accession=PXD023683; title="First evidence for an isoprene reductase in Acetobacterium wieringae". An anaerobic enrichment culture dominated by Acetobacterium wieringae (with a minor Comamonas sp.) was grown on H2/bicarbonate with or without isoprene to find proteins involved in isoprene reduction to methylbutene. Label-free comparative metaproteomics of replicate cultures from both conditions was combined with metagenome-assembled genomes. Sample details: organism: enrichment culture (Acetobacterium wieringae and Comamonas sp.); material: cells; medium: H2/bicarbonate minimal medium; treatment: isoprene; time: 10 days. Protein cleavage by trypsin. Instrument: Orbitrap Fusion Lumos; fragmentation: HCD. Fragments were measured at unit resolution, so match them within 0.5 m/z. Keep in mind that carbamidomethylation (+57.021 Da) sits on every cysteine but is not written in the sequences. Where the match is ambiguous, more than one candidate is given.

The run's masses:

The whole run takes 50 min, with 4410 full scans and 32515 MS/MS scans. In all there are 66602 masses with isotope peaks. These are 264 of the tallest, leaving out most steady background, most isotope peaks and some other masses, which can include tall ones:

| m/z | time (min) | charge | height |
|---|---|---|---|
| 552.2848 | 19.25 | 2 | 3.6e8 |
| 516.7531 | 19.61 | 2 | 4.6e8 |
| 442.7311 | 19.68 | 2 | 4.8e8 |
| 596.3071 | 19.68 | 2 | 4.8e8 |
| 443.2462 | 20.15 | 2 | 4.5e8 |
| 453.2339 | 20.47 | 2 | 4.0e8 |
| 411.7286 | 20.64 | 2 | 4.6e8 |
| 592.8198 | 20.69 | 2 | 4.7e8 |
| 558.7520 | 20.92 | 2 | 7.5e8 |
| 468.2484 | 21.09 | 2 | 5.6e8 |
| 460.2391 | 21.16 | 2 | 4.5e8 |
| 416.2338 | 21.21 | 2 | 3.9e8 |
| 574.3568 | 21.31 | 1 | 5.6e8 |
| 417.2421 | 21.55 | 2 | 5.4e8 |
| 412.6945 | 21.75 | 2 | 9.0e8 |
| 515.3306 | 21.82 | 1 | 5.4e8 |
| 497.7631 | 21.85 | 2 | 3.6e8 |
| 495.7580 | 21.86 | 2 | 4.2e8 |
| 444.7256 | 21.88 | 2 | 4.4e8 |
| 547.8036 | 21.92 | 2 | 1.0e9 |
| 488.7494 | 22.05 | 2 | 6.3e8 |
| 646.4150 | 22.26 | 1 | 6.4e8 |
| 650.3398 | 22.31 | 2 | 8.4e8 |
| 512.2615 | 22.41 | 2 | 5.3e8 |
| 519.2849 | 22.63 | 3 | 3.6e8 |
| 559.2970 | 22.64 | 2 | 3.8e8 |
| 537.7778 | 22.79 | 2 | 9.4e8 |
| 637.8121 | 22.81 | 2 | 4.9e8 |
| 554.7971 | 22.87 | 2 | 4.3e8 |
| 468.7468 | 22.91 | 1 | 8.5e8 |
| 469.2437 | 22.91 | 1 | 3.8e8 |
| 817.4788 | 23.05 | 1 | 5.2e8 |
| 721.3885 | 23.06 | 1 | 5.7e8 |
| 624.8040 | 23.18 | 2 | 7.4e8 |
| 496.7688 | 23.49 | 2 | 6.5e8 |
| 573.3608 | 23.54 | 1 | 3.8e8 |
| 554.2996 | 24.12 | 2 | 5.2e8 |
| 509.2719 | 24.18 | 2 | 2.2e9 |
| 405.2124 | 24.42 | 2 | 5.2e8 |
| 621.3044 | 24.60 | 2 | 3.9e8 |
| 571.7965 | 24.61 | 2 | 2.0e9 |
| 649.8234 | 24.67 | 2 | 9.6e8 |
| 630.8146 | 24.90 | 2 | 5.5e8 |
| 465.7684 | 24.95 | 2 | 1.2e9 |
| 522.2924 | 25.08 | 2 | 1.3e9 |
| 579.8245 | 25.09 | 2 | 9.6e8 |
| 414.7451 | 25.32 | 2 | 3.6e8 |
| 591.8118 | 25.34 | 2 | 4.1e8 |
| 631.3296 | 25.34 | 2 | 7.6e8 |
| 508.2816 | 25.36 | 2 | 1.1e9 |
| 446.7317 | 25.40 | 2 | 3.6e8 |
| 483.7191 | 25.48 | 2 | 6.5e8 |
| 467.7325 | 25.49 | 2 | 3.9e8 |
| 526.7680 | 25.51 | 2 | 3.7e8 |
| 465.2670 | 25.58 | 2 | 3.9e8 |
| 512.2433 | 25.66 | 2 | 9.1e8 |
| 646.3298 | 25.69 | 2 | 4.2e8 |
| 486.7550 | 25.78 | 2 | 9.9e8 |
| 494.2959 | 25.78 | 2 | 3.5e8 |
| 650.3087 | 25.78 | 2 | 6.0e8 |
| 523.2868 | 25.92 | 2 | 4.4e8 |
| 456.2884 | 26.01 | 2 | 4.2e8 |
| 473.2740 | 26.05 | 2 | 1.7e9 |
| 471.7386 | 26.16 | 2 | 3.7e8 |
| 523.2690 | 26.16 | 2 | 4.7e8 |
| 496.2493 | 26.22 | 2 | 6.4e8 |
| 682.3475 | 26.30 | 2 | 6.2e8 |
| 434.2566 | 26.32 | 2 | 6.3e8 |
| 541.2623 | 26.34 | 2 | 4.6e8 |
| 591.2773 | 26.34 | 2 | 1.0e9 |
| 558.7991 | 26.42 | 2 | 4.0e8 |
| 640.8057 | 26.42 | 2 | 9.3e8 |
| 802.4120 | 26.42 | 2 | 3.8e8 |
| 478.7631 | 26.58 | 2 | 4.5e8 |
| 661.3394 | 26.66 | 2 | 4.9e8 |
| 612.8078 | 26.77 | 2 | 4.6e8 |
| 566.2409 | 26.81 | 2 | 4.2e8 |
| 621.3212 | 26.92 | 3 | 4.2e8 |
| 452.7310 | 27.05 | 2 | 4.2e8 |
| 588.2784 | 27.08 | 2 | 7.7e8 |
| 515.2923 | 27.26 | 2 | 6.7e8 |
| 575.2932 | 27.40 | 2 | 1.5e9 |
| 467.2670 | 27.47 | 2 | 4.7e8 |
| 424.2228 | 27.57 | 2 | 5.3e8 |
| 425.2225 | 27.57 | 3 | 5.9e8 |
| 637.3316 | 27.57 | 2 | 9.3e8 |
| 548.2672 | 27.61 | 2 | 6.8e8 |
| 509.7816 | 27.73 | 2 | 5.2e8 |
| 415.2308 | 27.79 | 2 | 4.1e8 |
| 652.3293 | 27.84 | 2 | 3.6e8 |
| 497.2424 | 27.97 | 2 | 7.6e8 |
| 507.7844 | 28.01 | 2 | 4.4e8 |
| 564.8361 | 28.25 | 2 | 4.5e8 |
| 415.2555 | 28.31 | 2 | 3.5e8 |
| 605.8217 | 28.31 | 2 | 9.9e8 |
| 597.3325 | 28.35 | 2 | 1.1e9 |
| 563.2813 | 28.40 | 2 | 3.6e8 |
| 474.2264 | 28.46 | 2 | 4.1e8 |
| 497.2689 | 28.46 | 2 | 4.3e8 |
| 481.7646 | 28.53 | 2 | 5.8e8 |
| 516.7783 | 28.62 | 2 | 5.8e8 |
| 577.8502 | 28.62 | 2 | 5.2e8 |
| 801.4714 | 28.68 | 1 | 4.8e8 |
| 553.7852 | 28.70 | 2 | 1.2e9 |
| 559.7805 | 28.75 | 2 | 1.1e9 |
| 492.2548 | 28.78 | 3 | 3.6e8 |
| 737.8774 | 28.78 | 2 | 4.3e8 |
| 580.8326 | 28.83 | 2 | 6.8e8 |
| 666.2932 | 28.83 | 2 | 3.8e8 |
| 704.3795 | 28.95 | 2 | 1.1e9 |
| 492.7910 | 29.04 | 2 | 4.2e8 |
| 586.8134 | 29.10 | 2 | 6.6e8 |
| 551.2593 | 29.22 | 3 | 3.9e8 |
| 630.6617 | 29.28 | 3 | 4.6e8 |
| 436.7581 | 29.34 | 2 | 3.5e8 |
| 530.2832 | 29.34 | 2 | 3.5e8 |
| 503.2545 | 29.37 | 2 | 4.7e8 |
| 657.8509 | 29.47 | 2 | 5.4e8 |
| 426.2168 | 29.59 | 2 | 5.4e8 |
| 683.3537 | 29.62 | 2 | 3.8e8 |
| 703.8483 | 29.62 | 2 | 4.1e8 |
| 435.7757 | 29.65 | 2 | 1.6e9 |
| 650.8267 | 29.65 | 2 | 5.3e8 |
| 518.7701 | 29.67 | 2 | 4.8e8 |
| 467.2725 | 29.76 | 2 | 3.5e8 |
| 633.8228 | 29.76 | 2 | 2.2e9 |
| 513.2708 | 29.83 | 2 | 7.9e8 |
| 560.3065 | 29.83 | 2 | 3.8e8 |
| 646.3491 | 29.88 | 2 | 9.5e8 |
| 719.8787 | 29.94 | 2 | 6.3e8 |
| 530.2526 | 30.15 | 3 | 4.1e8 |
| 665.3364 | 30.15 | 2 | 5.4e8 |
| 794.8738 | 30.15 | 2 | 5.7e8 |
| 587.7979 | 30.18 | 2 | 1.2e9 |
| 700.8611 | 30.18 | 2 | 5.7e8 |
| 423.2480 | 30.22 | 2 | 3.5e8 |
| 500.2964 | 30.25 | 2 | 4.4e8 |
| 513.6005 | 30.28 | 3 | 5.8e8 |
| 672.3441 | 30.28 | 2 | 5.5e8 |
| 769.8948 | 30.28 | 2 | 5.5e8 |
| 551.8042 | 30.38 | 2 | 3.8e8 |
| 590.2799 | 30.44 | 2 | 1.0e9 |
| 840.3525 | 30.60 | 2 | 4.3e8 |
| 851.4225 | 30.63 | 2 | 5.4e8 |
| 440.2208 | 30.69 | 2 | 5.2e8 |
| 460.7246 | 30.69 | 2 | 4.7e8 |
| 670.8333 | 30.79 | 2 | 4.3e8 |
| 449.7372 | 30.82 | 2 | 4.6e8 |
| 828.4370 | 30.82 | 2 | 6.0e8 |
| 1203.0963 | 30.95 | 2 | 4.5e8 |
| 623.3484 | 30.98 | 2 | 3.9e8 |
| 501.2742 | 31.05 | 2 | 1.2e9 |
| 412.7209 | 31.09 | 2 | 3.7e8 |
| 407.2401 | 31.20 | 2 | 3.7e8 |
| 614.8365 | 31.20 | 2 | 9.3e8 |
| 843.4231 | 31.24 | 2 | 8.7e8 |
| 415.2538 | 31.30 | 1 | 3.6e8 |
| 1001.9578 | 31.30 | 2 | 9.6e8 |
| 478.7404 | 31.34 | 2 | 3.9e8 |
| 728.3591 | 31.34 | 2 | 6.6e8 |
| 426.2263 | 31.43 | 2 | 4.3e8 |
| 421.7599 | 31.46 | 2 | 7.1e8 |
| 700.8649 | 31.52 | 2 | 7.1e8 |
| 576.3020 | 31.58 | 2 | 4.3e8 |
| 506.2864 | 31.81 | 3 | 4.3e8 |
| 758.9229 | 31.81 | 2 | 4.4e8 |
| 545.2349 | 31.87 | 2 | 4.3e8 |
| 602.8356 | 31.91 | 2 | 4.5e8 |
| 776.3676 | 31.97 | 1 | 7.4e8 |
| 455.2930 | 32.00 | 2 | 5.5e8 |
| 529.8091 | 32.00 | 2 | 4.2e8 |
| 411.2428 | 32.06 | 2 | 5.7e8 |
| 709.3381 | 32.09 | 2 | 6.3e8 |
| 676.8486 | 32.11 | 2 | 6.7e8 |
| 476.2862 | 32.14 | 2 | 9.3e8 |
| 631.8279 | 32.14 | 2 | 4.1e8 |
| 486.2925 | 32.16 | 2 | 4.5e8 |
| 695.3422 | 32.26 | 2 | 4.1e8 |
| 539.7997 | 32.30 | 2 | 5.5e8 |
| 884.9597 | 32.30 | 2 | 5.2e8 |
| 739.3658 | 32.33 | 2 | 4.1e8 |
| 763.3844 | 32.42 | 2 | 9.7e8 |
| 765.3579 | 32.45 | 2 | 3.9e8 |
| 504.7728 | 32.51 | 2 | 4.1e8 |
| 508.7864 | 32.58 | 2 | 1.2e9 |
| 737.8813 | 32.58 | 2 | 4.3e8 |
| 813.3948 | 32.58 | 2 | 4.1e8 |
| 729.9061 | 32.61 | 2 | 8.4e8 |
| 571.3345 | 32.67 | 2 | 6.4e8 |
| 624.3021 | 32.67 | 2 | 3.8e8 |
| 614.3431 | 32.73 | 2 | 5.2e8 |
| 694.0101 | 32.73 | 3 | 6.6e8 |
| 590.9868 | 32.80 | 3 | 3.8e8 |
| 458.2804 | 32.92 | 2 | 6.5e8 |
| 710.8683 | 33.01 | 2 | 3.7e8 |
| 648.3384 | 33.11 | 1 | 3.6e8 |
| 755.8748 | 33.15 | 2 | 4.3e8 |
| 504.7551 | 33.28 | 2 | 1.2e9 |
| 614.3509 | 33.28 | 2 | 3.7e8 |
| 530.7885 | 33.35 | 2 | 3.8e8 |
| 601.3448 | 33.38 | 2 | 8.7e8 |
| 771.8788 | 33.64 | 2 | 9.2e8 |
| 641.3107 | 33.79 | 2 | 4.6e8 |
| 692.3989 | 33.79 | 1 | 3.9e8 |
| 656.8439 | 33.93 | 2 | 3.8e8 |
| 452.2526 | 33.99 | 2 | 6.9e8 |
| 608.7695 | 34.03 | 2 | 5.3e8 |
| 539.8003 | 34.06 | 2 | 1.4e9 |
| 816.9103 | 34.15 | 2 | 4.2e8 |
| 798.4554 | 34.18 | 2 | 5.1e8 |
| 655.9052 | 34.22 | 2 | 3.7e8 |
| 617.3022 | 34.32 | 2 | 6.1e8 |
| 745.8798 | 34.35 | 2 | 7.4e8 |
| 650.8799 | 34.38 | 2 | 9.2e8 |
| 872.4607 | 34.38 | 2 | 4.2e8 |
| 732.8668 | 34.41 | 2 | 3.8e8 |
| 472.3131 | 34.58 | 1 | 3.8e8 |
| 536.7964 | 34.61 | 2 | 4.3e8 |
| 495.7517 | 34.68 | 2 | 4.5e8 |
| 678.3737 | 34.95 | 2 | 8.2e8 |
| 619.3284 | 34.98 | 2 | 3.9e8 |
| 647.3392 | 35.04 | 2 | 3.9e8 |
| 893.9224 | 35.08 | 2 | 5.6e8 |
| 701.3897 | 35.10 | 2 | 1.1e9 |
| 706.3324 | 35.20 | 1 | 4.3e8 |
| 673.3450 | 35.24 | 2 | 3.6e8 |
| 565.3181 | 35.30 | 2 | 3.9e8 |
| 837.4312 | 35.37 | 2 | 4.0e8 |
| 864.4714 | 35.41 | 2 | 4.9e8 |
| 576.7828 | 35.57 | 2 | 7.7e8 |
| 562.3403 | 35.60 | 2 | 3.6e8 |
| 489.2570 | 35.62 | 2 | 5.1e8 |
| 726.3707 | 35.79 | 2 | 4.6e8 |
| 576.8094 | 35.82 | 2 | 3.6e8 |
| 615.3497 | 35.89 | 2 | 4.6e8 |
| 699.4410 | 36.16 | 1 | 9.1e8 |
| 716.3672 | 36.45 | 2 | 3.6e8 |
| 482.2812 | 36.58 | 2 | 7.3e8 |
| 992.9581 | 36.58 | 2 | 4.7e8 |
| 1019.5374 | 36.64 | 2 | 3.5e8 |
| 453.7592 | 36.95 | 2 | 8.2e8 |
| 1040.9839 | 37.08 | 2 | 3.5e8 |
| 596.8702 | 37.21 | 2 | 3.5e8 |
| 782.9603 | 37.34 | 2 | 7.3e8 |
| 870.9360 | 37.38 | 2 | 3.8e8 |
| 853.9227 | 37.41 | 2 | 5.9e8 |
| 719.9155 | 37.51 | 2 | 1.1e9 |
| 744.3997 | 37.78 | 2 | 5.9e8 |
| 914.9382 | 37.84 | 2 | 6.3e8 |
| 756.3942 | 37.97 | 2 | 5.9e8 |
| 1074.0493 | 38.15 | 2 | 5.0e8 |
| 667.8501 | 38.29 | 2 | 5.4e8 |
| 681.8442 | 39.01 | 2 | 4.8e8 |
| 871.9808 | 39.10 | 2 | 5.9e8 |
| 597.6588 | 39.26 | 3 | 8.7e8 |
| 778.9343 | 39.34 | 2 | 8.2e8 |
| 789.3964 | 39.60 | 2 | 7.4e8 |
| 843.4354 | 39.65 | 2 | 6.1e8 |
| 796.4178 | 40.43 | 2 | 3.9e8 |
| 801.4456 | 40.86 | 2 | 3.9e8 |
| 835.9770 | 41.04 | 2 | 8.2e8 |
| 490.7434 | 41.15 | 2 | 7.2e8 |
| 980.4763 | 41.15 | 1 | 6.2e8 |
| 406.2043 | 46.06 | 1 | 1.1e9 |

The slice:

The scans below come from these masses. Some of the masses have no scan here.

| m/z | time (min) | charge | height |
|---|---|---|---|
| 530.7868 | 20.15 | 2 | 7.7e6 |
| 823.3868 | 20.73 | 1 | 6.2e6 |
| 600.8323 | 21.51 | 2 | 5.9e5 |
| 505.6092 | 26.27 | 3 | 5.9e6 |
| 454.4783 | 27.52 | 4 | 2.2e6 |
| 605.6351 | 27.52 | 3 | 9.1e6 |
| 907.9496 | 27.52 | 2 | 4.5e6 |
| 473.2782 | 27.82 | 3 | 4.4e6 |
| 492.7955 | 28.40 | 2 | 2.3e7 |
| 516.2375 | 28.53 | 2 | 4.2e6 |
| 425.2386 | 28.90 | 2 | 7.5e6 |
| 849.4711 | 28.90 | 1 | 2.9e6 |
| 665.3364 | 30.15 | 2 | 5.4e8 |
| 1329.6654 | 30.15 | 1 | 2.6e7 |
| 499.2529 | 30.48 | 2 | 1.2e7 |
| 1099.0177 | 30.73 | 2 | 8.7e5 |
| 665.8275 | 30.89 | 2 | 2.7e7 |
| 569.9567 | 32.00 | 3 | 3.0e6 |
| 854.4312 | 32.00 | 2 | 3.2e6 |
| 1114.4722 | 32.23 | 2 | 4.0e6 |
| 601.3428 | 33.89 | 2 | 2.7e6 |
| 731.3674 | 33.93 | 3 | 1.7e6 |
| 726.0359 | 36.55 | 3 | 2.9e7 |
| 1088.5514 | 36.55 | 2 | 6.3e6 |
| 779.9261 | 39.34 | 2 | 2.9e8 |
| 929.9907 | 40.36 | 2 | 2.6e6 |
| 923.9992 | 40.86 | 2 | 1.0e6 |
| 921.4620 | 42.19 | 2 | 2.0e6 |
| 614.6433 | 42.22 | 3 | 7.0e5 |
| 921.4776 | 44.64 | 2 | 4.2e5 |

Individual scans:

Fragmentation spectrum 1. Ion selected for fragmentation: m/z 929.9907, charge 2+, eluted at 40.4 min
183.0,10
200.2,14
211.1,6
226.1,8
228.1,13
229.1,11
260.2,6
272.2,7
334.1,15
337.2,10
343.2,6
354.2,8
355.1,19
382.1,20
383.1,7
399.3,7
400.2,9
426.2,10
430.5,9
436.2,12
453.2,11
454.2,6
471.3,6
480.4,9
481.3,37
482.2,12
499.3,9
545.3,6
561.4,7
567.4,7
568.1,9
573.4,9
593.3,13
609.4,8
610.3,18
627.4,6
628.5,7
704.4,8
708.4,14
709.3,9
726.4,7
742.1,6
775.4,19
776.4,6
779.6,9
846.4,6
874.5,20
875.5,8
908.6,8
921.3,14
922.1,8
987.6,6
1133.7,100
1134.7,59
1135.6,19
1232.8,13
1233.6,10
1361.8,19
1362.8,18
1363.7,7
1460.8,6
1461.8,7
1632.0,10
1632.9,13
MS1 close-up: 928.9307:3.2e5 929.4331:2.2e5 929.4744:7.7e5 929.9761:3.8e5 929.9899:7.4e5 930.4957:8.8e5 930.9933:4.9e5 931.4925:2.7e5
Assignment: QVGNVEVPQEAFMAVLK (confident, 99%)
Annotation:
200.2	a2
211.1	b2-NH3
228.1	b2
260.2	y2
382.1	b4-NH3
383.1	b4-NH3 isotope
399.3	b4
430.5	y4
480.4	b5-H2O
481.3	b5-NH3
482.2	b5-NH3 isotope
561.4	y5
567.4	y10^2+
609.4	b6-H2O
610.3	b6-NH3
627.4	b6
708.4	b7-H2O or y6
726.4	b7
779.6	y7
908.6	y8
921.3	prec-H2O^2+
1133.7	y10
1134.7	y10 isotope
1232.8	y11
1233.6	y11 isotope
1361.8	y12
1362.8	y12 isotope
1460.8	y13
1632.0	y15
1632.9	y15 isotope

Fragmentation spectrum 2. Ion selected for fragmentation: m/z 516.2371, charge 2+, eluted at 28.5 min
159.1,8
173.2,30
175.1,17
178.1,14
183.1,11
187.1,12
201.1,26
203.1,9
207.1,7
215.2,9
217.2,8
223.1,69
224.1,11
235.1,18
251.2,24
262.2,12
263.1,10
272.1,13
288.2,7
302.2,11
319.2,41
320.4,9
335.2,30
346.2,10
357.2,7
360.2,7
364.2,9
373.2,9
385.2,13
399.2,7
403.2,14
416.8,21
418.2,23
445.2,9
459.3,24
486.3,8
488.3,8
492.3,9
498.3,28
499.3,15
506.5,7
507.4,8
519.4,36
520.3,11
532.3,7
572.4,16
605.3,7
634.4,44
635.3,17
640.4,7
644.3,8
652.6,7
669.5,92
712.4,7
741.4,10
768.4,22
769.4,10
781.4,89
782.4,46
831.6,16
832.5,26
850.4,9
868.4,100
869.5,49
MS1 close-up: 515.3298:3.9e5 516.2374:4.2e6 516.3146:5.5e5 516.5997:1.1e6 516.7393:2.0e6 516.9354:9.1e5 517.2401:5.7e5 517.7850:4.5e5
Assignment: YSFDTVGDK (confident, 99%)
Annotation:
223.1	a2
251.2	b2
262.2	y2
302.2	y3-NH3
319.2	y3
418.2	y4
507.4	prec-H2O^2+
519.4	y5
520.3	y5 isotope
634.4	y6
635.3	y6 isotope
781.4	y7
782.4	y7 isotope
850.4	y8-H2O
868.4	y8
869.5	y8 isotope

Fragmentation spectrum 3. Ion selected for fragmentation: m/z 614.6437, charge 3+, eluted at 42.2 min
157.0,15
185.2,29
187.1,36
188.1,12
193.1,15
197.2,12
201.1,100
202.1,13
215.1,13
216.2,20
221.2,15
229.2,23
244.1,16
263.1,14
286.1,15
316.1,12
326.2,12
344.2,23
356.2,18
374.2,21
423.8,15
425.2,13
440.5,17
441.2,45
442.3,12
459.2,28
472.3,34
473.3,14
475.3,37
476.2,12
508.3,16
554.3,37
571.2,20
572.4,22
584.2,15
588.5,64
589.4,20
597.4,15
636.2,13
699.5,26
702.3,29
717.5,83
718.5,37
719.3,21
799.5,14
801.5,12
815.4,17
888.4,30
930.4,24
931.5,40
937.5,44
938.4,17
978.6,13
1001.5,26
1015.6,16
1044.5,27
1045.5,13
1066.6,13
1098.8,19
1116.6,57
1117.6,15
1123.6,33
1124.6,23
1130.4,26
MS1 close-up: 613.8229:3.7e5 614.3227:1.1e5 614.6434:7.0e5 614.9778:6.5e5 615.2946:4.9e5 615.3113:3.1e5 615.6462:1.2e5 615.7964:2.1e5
Assignment: DIETLFGEGYELTNIK (confident, 99%)
Annotation:
201.1	a2
229.2	b2
374.2	y3
459.2	b4
475.3	y4
476.2	y4 isotope
554.3	b5-H2O or b10-H2O^2+
572.4	b5
588.5	y5
589.4	y5 isotope
636.2	y11^2+
699.5	y6-H2O
717.5	y6
718.5	y6 isotope
937.5	y8
938.4	y8 isotope
1066.6	y9
1123.6	y10
1124.6	y10 isotope

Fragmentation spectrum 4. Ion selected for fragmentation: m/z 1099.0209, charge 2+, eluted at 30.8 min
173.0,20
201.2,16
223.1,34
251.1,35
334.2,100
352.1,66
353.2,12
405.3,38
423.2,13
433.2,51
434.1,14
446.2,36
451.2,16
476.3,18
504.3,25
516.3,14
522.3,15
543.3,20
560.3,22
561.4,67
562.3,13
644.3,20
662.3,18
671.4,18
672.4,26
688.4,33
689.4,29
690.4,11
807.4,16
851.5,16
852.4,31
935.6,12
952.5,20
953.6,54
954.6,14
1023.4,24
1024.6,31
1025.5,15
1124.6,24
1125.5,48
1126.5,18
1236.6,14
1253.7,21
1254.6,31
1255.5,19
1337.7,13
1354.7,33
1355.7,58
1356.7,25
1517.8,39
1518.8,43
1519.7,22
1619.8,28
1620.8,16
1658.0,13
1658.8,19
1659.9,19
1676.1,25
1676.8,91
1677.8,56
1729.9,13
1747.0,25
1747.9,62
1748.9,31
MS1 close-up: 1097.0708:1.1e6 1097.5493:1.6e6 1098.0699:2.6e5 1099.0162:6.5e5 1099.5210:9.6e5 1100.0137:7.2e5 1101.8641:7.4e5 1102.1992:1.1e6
Assignment: SYTVAGTYTETATYQNGEIK (confident, 99%)
Annotation:
223.1	a2
251.1	b2
334.2	b3-H2O
352.1	b3
353.2	b3 isotope
423.2	a4
433.2	b4-H2O
434.1	b4-H2O isotope
446.2	y4
451.2	b4
504.3	b5-H2O
522.3	b5
543.3	y5-NH3
560.3	y5
561.4	b6-H2O
562.3	b6-H2O isotope
662.3	b7-H2O
671.4	y6-NH3
688.4	y6
851.5	y7
952.5	y8
1023.4	y9
1124.6	y10
1236.6	y11-NH3
1253.7	y11
1337.7	y12-NH3
1354.7	y12
1517.8	y13
1518.8	y13 isotope
1619.8	b15-H2O
1620.8	b15-H2O isotope
1658.8	y15-NH3
1659.9	y15-NH3 isotope
1747.0	y16

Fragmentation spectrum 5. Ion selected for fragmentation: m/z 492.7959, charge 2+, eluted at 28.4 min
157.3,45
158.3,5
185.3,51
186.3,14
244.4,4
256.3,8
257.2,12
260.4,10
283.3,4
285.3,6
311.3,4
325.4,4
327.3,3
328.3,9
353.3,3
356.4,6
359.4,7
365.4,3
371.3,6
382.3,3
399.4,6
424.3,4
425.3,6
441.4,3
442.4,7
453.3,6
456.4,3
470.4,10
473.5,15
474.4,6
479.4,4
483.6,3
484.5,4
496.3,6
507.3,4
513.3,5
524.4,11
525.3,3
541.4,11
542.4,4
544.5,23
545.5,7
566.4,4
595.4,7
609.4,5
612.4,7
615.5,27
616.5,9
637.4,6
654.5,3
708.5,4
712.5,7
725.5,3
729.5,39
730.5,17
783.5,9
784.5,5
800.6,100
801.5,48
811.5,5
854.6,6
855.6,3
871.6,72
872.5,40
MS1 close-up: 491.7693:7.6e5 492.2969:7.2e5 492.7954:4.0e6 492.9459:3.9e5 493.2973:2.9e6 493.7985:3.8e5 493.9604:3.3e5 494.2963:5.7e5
Assignment: IAANAANVLK (confident, 99%)
Annotation:
157.3	a2
185.3	b2
256.3	b3
260.4	y2
353.3	b4-NH3
359.4	y3
424.3	b5-NH3
441.4	b5
456.4	y4-NH3
473.5	y4
474.4	y4 isotope
544.5	y5
545.5	y5 isotope
609.4	b7-NH3
615.5	y6
616.5	y6 isotope
708.5	b8-NH3
712.5	y7-NH3
725.5	b8
729.5	y7
730.5	y7 isotope
783.5	y8-NH3
784.5	y8-NH3 isotope
800.6	y8
801.5	y8 isotope
871.6	y9
872.5	y9 isotope

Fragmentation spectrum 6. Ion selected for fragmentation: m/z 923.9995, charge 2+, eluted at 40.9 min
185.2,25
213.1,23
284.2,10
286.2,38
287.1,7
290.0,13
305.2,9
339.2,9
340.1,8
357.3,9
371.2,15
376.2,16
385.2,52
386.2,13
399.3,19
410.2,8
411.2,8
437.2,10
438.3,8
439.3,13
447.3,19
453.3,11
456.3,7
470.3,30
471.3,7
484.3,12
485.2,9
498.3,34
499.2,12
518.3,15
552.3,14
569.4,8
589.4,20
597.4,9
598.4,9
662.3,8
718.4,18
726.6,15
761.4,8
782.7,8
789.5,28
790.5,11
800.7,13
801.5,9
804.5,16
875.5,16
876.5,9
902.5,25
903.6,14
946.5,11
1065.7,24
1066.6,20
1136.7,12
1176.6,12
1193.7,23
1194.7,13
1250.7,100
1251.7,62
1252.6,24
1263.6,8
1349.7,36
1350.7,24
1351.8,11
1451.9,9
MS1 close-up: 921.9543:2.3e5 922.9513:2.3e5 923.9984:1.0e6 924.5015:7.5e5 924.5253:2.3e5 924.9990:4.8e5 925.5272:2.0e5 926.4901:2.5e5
Assignment: VLGDLVGGAYLAEAAAAASK (confident, 99%)
Annotation:
185.2	a2
213.1	b2
305.2	y3
357.3	a4
376.2	y4
385.2	b4
386.2	b4 isotope
447.3	y5
470.3	a5
498.3	b5
499.2	b5 isotope
518.3	y6
569.4	a6
589.4	y7
597.4	b6
718.4	y8
789.5	y9
790.5	y9 isotope
902.5	y10
903.6	y10 isotope
1065.7	y11
1066.6	y11 isotope
1136.7	y12
1176.6	y13-NH3
1193.7	y13
1194.7	y13 isotope
1250.7	y14
1251.7	y14 isotope
1349.7	y15
1350.7	y15 isotope

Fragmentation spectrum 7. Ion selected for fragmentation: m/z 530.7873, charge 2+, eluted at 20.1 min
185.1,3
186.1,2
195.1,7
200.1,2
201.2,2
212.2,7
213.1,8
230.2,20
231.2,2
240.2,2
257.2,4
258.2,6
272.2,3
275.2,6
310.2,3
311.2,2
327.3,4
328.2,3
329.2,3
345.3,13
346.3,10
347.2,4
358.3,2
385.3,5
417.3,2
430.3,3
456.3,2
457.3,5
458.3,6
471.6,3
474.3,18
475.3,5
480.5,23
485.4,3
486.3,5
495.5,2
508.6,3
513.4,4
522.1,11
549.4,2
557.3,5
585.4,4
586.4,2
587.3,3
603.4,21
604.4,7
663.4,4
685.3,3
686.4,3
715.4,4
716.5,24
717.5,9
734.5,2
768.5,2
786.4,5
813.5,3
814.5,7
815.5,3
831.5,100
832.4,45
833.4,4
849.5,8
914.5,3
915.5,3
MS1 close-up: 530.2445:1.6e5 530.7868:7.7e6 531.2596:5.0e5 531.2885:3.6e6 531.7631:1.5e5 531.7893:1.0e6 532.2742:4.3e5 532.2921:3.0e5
Assignment: TKDIEGAAQK (confident, 99%)
Annotation:
212.2	b2-H2O
213.1	b2-NH3
230.2	b2
257.2	y2-H2O
258.2	y2-NH3
275.2	y2
327.3	b3-H2O
345.3	b3
346.3	y3
417.3	y4
430.3	a4
456.3	y5-H2O
457.3	y5-NH3
458.3	b4
474.3	y5
475.3	y5 isotope
480.5	y9^2+
522.1	prec-H2O^2+
585.4	y6-H2O
587.3	b5
603.4	y6
604.4	y6 isotope
715.4	b7
716.5	y7
717.5	y7 isotope
768.5	b8-H2O
786.4	b8
813.5	y8-H2O
814.5	y8-NH3
815.5	y8-NH3 isotope
831.5	y8
832.4	y8 isotope
914.5	b9

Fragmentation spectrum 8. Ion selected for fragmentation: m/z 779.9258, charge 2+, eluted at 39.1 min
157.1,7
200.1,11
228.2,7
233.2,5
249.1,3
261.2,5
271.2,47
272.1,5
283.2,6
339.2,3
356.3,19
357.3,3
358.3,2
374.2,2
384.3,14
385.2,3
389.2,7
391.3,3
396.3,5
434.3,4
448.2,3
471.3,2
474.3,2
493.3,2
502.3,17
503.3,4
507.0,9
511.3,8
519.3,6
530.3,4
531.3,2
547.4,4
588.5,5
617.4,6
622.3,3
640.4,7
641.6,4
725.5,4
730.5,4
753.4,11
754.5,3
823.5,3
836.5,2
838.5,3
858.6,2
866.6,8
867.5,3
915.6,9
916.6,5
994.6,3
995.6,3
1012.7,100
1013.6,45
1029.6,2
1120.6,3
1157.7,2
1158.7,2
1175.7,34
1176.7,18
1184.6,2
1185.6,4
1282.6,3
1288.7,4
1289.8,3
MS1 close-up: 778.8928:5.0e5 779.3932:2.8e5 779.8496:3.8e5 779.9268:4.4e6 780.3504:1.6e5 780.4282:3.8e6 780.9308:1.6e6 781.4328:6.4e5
Assignment: GVNIYPGQIDELLK (confident, 99%)
Annotation:
157.1	b2
271.2	b3
356.3	a4 or y3-NH3
384.3	b4
385.2	b4 isotope
502.3	y4
503.3	y4 isotope
507.0	y9^2+
519.3	a5
530.3	b5-NH3
547.4	b5
588.5	y10^2+
617.4	y5
730.5	y6
858.6	y7
915.6	y8
916.6	y8 isotope
994.6	y9-H2O
1012.7	y9
1013.6	y9 isotope
1029.6	a10
1157.7	y10-H2O
1175.7	y10
1176.7	y10 isotope
1282.6	b12-NH3
1288.7	y11
1289.8	y11 isotope

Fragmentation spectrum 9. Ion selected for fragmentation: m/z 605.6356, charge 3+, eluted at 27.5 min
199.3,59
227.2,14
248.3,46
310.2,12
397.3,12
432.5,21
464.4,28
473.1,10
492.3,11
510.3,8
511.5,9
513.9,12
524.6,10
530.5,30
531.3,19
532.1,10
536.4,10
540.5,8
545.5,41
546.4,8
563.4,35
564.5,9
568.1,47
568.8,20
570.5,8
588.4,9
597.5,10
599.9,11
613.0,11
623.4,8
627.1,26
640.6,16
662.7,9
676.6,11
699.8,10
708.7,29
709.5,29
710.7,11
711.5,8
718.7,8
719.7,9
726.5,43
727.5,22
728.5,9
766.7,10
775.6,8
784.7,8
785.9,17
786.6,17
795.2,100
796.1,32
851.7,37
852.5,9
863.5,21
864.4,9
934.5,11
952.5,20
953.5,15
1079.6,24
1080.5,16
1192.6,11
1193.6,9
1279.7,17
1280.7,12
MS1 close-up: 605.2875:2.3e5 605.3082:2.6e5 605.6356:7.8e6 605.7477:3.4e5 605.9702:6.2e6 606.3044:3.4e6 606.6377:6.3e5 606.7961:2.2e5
Assignment: LLGDHSISEHYVSETK (confident, 99%)
Annotation:
199.3	a2
227.2	b2
248.3	y2
432.5	y7^2+
464.4	y4
530.5	y14^3+
536.4	b5 or b10-H2O^2+
540.5	y9^2+
545.5	b10^2+
563.4	y5
564.5	y5 isotope
568.1	y15^3+
599.9	prec-H2O^3+
623.4	b6
627.1	b11^2+
640.6	y11^2+
676.6	b12^2+
726.5	y6
727.5	y6 isotope
766.7	y13^2+
775.6	b14-H2O^2+
784.7	b14^2+
795.2	y14^2+
851.7	y15^2+
863.5	y7
864.4	y7 isotope
934.5	b9-H2O
952.5	b9
953.5	b9 isotope
1079.6	y9
1080.5	y9 isotope
1192.6	y10
1193.6	y10 isotope
1279.7	y11
1280.7	y11 isotope

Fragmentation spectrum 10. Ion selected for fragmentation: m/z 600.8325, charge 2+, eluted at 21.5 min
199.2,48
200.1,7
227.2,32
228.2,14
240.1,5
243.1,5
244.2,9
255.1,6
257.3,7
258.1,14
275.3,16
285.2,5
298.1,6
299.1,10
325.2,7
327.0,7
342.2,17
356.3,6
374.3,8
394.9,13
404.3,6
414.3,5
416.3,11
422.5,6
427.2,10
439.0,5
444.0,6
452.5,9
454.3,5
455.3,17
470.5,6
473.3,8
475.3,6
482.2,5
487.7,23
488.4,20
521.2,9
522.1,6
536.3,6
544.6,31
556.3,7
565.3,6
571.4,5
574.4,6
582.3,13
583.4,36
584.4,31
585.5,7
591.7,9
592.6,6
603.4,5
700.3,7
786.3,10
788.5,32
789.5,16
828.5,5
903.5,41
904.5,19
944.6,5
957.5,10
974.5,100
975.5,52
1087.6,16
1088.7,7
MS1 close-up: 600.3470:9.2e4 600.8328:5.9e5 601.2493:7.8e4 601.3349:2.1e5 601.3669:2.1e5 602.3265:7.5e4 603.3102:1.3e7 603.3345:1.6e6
Assignment: ILADGQQAEKK (confident, 99%)
Annotation:
199.2	a2
227.2	b2
257.3	y2-H2O
258.1	y2-NH3
275.3	y2
298.1	b3
394.9	y7^2+
404.3	y3
452.5	y8^2+
475.3	y4
487.7	y9^2+
544.6	y10^2+
591.7	prec-H2O^2+
603.4	y5
788.5	y7
789.5	y7 isotope
903.5	y8
904.5	y8 isotope
957.5	y9-NH3
974.5	y9
975.5	y9 isotope
1087.6	y10
1088.7	y10 isotope

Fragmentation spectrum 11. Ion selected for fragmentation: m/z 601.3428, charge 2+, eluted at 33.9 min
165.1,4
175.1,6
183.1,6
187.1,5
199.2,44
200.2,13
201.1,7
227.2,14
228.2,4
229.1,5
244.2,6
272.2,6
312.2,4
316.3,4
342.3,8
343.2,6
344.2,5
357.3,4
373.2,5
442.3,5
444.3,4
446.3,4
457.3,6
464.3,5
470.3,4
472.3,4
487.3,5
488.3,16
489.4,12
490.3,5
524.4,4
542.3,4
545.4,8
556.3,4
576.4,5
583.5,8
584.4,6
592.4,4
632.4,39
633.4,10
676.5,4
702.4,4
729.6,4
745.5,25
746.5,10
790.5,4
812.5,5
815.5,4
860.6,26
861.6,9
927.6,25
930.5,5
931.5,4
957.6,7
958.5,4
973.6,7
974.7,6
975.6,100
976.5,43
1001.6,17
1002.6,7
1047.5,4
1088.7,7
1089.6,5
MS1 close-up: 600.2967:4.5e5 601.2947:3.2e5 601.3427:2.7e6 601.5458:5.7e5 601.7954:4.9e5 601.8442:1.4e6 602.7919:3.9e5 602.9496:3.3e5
Assignment: LIDDLSTAVVR (confident, 99%)
Annotation:
175.1	y1
199.2	a2
227.2	b2
342.3	b3
444.3	y4
457.3	b4
488.3	y9^2+
542.3	a5
545.4	y5
592.4	prec-H2O^2+
632.4	y6
633.4	y6 isotope
745.5	y7
746.5	y7 isotope
860.6	y8
861.6	y8 isotope
957.6	y9-H2O
975.6	y9
976.5	y9 isotope
1088.7	y10
1089.6	y10 isotope

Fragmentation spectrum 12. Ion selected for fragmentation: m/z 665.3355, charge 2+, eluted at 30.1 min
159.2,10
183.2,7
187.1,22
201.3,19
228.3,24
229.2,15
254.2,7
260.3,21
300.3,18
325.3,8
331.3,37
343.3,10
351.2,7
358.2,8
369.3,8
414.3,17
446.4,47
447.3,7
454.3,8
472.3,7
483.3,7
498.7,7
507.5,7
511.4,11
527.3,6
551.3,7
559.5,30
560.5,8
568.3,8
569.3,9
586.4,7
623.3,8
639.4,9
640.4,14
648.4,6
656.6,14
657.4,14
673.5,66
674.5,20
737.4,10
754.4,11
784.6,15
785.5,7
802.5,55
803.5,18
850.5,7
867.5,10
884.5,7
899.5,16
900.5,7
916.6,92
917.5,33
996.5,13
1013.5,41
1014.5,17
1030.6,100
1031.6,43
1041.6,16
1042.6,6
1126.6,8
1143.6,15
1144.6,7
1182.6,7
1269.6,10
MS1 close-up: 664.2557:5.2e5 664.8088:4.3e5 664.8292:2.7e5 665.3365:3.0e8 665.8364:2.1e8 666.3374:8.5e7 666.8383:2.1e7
Assignment: ADLNNENLDALK (confident, 99%)
Annotation:
159.2	a2
187.1	b2
260.3	y2
300.3	b3
331.3	y3
414.3	b4
446.4	y4
447.3	y4 isotope
511.4	b5-NH3
559.5	y5
560.5	y5 isotope
639.4	b6-H2O
640.4	b6-NH3
656.6	prec-H2O^2+
673.5	y6
674.5	y6 isotope
754.4	b7-NH3
784.6	y7-H2O
802.5	y7
803.5	y7 isotope
867.5	b8-NH3
884.5	b8
899.5	y8-NH3
900.5	y8-NH3 isotope
916.6	y8
917.5	y8 isotope
1013.5	y9-NH3
1014.5	y9-NH3 isotope
1030.6	y9
1031.6	y9 isotope
1126.6	y10-NH3
1143.6	y10
1144.6	y10 isotope

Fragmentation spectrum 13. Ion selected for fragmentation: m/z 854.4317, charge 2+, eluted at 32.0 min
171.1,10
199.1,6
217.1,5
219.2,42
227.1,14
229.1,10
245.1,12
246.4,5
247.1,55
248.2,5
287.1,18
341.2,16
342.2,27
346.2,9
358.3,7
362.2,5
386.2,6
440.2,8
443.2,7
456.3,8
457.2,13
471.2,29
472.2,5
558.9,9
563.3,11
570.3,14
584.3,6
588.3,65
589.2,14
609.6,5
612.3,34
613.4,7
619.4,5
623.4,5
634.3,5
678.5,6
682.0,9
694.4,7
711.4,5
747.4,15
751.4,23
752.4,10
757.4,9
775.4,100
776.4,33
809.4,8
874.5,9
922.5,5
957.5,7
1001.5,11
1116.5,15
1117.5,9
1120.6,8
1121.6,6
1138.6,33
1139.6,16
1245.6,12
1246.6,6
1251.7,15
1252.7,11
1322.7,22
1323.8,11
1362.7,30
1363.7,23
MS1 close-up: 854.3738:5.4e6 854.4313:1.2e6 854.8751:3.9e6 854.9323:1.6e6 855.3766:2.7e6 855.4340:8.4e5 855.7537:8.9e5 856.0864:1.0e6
Assignment: DGNVAISEIDFNTGKK (probable, 90%)
Annotation:
287.1	b3
358.3	a4
386.2	b4
440.2	b5-NH3
457.2	b5
570.3	b6
694.4	y6
711.4	y13^2+
809.4	y7
922.5	y8
1120.6	y10-H2O
1138.6	y10
1139.6	y10 isotope
1251.7	y11
1252.7	y11 isotope
1322.7	y12
1323.8	y12 isotope

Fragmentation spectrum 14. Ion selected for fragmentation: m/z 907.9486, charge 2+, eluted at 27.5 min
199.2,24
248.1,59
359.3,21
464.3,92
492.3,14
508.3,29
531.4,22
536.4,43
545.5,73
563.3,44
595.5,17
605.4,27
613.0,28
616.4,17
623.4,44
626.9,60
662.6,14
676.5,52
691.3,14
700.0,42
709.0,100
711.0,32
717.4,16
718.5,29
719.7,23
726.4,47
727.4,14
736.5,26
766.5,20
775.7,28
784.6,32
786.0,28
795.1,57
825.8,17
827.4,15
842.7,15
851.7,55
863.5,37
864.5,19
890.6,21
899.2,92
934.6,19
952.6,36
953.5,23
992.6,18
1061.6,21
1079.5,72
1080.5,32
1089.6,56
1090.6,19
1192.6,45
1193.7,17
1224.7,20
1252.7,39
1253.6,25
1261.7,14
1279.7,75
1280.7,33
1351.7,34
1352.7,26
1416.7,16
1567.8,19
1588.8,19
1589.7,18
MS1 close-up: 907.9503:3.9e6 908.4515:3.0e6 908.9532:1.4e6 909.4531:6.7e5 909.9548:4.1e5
The same neutral mass as scan 9, at another charge and at about the same time. Recurring here: that scan's y6, y7, y9, y10, y11, y13^2+, y14^2+ and y15^2+.
Assignment: LLGDHSISEHYVSETK (confident, 99%)
Annotation:
199.2	a2
248.1	y2
359.3	y3-H2O
464.3	y4
508.3	a5
531.4	y9-H2O^2+
536.4	b5
545.5	b10^2+
563.3	y5
595.5	a6
605.4	b6-H2O
623.4	b6
626.9	b11^2+
676.5	b12^2+
709.0	y12^2+
718.5	b7-H2O
726.4	y6
727.4	y6 isotope
736.5	b7
766.5	y13^2+
784.6	b14^2+
786.0	y14-H2O^2+
795.1	y14^2+
842.7	y15-H2O^2+
851.7	y15^2+
863.5	y7
864.5	y7 isotope
899.2	prec-H2O^2+
934.6	b9-H2O
952.6	b9
953.5	b9 isotope
992.6	y8
1061.6	a10 or y9-H2O
1079.5	y9
1080.5	y9 isotope
1089.6	b10
1090.6	b10 isotope
1192.6	y10
1193.7	y10 isotope
1224.7	a11
1252.7	b11
1253.6	b11 isotope
1261.7	y11-H2O
1279.7	y11
1280.7	y11 isotope
1351.7	b12
1352.7	b12 isotope
1416.7	y12
1567.8	b14
1588.8	y14
1589.7	y14 isotope

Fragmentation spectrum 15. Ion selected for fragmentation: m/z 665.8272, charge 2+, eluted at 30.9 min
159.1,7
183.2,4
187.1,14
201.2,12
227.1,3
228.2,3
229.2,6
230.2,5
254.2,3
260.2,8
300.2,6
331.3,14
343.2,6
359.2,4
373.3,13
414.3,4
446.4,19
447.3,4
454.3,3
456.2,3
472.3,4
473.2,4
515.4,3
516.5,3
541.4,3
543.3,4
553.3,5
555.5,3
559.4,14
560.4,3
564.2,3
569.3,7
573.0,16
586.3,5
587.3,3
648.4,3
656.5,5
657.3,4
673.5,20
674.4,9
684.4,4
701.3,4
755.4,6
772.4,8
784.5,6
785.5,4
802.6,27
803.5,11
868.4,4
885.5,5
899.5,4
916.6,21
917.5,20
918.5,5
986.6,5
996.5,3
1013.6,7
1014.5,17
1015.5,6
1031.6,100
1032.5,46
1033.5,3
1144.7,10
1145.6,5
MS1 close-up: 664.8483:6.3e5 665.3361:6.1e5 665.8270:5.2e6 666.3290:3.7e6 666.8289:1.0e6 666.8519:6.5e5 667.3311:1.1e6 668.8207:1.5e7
Compared with scan 12, this peptide measures about 0.98 Da heavier. Recurring here: scan 12's b2, b3, b4, y2, y3, y4 and y5.
Assignment: ADLNNEN[Deamidated]LDALK (possible, 50%); ADLNN[Deamidated]ENLDALK (possible, 40%); ADLN[Deamidated]NENLDALK (unlikely, 5%)
Annotation, taking the likeliest candidate:
159.1	a2
187.1	b2
260.2	y2
300.2	b3
331.3	y3
414.3	b4
446.4	y4
447.3	y4 isotope
541.4	y5-H2O
559.4	y5
560.4	y5 isotope
573.0	y10^2+
656.5	y6-H2O
674.4	y6
755.4	b7-NH3
772.4	b7
803.5	y7
868.4	b8-NH3
885.5	b8
899.5	y8-H2O
917.5	y8
918.5	y8 isotope
1013.6	y9-H2O
1014.5	y9-NH3
1015.5	y9-NH3 isotope
1031.6	y9
1032.5	y9 isotope
1144.7	y10
1145.6	y10 isotope

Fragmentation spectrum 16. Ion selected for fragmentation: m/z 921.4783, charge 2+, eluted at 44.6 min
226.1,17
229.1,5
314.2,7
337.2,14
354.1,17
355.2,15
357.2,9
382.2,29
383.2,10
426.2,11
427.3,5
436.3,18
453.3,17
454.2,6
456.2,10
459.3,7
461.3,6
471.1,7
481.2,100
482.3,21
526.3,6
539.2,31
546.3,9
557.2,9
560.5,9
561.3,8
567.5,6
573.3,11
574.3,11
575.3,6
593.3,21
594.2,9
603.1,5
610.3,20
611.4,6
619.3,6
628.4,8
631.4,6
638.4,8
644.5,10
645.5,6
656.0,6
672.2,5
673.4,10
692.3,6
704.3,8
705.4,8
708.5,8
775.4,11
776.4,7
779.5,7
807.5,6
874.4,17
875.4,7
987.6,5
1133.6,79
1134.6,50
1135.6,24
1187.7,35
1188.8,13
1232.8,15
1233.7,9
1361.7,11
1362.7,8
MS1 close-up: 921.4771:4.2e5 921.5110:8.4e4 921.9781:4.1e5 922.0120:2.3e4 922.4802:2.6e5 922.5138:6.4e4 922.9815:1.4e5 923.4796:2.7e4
Compared with scan 1, the neutral mass is about 17.02 Da lighter. The peaks in common include that scan's y5, y7, y10, y10^2+, y11 and y12. Shifted by that mass: that scan's b4 to 382.2, b6 to 610.3.
Assignment: [Gln->pyro-Glu]-QVGNVEVPQEAFMAVLK (probable, 90%)
Annotation:
354.1	a4
382.2	b4
383.2	b4 isotope
453.3	a5
481.2	b5
482.3	b5 isotope
561.3	y5
567.5	y10^2+
593.3	b6-NH3
594.2	b6-NH3 isotope
610.3	b6
611.4	b6 isotope
692.3	b7-NH3
708.5	y6
779.5	y7
807.5	y15-H2O^2+
1133.6	y10
1232.8	y11
1233.7	y11 isotope
1361.7	y12
1362.7	y12 isotope

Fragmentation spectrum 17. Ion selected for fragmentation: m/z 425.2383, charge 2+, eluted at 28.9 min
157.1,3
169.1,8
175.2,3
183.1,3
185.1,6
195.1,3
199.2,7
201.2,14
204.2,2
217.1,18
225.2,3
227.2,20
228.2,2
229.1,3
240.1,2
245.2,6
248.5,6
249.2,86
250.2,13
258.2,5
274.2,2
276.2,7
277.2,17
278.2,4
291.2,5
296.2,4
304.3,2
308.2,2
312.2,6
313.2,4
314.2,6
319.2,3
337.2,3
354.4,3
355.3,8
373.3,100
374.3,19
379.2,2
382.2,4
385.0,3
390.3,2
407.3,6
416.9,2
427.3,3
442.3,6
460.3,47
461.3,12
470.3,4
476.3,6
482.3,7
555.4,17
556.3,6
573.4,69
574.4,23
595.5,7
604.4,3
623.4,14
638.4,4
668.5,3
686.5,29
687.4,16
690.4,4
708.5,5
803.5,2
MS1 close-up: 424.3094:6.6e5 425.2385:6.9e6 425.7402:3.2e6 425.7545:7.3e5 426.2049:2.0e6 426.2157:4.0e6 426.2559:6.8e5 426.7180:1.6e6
Assignment: YLLSPEK (probable, 90%)
Annotation:
249.2	a2
258.2	y2-H2O
276.2	y2
277.2	b2
355.3	y3-H2O
373.3	y3
374.3	y3 isotope
390.3	b3
442.3	y4-H2O
460.3	y4
461.3	y4 isotope
555.4	y5-H2O
573.4	y5
668.5	y6-H2O
686.5	y6
687.4	y6 isotope

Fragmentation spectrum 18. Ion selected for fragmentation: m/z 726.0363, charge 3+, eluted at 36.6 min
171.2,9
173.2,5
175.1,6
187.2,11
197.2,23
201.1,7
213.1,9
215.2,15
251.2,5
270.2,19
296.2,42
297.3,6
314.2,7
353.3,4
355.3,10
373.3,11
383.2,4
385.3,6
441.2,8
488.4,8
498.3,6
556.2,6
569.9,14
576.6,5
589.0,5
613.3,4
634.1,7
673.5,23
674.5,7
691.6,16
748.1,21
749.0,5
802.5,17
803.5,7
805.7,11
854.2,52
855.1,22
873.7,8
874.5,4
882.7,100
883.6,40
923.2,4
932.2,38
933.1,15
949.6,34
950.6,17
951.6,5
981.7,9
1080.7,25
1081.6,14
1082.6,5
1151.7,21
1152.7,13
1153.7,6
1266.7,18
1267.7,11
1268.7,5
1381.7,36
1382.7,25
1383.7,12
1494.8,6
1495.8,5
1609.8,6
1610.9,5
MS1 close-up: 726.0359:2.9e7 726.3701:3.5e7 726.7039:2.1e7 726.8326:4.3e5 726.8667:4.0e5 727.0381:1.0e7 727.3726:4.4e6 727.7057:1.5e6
Assignment: ITVVGPDIDDAMFEGKDVVR (confident, 99%)
Annotation:
175.1	y1
187.2	a2 or y3^2+
197.2	b2-H2O
215.2	b2
296.2	b3-H2O
314.2	b3
355.3	y3-H2O
373.3	y3
385.3	a4
488.4	y4
569.9	y15^3+
576.6	y10^2+
634.1	y11^2+
673.5	y6
674.5	y6 isotope
691.6	y12^2+
748.1	y13^2+
802.5	y7
803.5	y7 isotope
805.7	y14^2+
854.2	y15^2+
873.7	y16-H2O^2+
882.7	y16^2+
923.2	y17-H2O^2+
932.2	y17^2+
949.6	y8
950.6	y8 isotope
981.7	y18^2+
1080.7	y9
1081.6	y9 isotope
1151.7	y10
1152.7	y10 isotope
1266.7	y11
1267.7	y11 isotope
1381.7	y12
1382.7	y12 isotope
1494.8	y13
1495.8	y13 isotope
1609.8	y14
1610.9	y14 isotope

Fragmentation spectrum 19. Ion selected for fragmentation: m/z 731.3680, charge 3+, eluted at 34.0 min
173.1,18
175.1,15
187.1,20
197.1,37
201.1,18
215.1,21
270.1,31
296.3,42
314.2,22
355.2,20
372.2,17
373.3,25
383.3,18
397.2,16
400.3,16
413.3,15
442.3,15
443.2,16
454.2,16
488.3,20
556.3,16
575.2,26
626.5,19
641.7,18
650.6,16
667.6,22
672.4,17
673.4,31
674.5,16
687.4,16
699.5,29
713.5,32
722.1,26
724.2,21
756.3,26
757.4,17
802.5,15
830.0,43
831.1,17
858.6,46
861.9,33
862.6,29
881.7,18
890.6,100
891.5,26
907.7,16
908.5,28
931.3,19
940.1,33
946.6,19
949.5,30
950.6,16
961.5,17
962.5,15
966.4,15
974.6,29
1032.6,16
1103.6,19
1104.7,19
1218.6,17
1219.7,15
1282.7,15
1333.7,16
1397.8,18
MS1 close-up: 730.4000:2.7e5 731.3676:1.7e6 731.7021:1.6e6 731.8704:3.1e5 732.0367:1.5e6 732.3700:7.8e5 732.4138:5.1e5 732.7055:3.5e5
Against scan 18, the neutral mass is about 16.00 Da heavier. Shared peaks include scan 18's b2, b3, y1, y3, y4, y6, y7 and y8. Shifted by that mass, divided by the ion's charge: that scan's y11 to 1282.7, y12 to 1397.8, y12^2+ to 699.5, y15^2+ to 861.9, y16^2+ to 890.6.
Assignment: ITVVGPDIDDAM[Oxidation]FEGKDVVR (confident, 99%)
Annotation:
175.1	y1
187.1	a2 or y3^2+
197.1	b2-H2O
215.1	b2
296.3	b3-H2O
314.2	b3
373.3	y3
413.3	b4
442.3	a5
488.3	y4
673.4	y6
674.5	y6 isotope
699.5	y12^2+
802.5	y7
861.9	y15^2+
890.6	y16^2+
940.1	y17^2+
949.5	y8
950.6	y8 isotope
1282.7	y11
1397.8	y12

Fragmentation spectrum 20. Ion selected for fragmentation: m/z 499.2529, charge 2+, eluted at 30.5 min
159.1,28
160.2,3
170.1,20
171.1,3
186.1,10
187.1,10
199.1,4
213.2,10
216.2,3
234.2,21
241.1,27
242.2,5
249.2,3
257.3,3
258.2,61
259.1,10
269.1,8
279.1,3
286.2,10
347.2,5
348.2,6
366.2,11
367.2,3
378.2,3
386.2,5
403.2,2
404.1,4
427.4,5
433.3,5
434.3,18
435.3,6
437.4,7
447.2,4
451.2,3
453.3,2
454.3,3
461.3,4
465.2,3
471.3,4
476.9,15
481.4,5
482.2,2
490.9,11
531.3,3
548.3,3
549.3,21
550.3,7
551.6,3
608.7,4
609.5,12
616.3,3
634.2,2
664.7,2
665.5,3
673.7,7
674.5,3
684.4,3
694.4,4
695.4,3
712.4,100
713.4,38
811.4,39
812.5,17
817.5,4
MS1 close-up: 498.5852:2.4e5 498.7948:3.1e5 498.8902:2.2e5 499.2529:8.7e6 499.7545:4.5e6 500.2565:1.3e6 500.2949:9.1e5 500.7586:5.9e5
Assignment: WVYDSISK (confident, 99%)
Annotation:
216.2	y2-H2O
234.2	y2
258.2	a2
269.1	b2-NH3
286.2	b2
347.2	y3
434.3	y4
435.3	y4 isotope
531.3	y5-H2O
549.3	y5
550.3	y5 isotope
694.4	y6-H2O
712.4	y6
713.4	y6 isotope
811.4	y7
812.5	y7 isotope

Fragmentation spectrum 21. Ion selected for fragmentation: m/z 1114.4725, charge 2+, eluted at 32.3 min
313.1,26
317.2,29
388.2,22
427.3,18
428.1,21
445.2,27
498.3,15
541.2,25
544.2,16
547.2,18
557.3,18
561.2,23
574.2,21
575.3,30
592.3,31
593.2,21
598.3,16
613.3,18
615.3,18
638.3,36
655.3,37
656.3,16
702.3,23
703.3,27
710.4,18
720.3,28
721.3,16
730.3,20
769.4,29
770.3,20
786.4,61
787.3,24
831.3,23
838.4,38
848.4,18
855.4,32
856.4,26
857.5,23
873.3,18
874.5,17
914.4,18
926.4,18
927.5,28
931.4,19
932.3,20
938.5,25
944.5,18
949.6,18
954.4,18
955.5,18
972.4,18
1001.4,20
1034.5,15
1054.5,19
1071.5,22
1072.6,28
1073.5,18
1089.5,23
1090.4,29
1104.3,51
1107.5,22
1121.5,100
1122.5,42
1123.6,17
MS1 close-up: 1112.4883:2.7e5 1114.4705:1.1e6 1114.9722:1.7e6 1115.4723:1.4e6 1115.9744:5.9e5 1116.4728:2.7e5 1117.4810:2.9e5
Assignment: DSNAGFQQTSAPQSNNNMSVM (likely, 80%); other (unlikely, 20%)
Annotation:
317.2	b3
388.2	b4
427.3	b5-H2O
428.1	b5-NH3
445.2	b5
574.2	b6-H2O
575.3	b6-NH3
592.3	b6
702.3	b7-H2O
703.3	b7-NH3
720.3	b7
721.3	b7 isotope
831.3	b8-NH3
848.4	b8
931.4	b9-H2O
932.3	b9-NH3
1089.5	b11-H2O
1107.5	b11
1121.5	y10
1122.5	y10 isotope

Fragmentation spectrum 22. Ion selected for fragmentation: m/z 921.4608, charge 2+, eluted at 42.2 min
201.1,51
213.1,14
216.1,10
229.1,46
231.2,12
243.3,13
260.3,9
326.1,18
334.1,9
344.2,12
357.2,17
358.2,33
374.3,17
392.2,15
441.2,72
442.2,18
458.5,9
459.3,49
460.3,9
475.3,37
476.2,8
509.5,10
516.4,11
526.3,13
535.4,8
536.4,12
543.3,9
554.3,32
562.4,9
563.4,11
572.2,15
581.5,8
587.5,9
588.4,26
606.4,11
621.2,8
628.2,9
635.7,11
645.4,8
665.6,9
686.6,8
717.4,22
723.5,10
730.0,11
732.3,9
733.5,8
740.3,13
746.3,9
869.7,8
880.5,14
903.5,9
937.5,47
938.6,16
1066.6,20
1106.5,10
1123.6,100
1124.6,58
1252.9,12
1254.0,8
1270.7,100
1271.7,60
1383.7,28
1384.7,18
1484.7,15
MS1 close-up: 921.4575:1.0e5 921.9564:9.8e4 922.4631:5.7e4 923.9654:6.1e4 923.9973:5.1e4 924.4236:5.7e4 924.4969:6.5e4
Same neutral mass as scan 3, at another charge and at about the same time. Recurring here: that scan's y3, y4, y5, y6, y8, y9, y10 and y11^2+.
Assignment: DIETLFGEGYELTNIK (confident, 99%)
Annotation:
201.1	a2
229.1	b2
243.3	y2-NH3
260.3	y2
357.2	y3-NH3
358.2	b3
374.3	y3
441.2	b4-H2O
442.2	b4-H2O isotope
459.3	b4
460.3	b4 isotope
475.3	y4
476.2	y4 isotope
554.3	b5-H2O
562.4	y10^2+
572.2	b5
588.4	y5
635.7	y11^2+
717.4	y6
880.5	y7
937.5	y8
938.6	y8 isotope
1066.6	y9
1123.6	y10
1124.6	y10 isotope
1270.7	y11
1271.7	y11 isotope
1383.7	y12
1384.7	y12 isotope
1484.7	y13

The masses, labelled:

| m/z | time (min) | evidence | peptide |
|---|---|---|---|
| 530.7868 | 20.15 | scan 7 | TKDIEGAAQK |
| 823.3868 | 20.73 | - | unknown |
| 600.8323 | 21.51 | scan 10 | ILADGQQAEKK |
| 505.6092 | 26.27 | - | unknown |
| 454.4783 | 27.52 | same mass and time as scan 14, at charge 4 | LLGDHSISEHYVSETK |
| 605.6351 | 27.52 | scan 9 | LLGDHSISEHYVSETK |
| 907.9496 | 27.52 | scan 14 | LLGDHSISEHYVSETK |
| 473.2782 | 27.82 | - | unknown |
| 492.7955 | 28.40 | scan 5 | IAANAANVLK |
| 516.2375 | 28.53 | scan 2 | YSFDTVGDK |
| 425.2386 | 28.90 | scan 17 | YLLSPEK |
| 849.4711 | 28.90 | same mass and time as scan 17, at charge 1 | YLLSPEK |
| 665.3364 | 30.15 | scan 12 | ADLNNENLDALK |
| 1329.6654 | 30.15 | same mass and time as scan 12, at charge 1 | ADLNNENLDALK |
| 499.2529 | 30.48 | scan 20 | WVYDSISK |
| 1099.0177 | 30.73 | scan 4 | SYTVAGTYTETATYQNGEIK |
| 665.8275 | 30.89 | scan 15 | ADLNNEN[Deamidated]LDALK (site uncertain) |
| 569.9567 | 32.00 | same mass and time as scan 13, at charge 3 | DGNVAISEIDFNTGKK |
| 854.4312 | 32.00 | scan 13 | DGNVAISEIDFNTGKK |
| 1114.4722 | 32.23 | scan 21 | DSNAGFQQTSAPQSNNNMSVM (uncertain) |
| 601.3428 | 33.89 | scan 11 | LIDDLSTAVVR |
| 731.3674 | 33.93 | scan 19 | ITVVGPDIDDAM[Oxidation]FEGKDVVR |
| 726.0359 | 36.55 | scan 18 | ITVVGPDIDDAMFEGKDVVR |
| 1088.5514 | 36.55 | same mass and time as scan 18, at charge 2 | ITVVGPDIDDAMFEGKDVVR |
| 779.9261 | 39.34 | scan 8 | GVNIYPGQIDELLK |
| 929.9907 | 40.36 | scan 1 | QVGNVEVPQEAFMAVLK |
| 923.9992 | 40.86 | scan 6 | VLGDLVGGAYLAEAAAAASK |
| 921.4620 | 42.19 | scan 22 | DIETLFGEGYELTNIK |
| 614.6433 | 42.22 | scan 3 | DIETLFGEGYELTNIK |
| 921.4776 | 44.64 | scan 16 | [Gln->pyro-Glu]-QVGNVEVPQEAFMAVLK |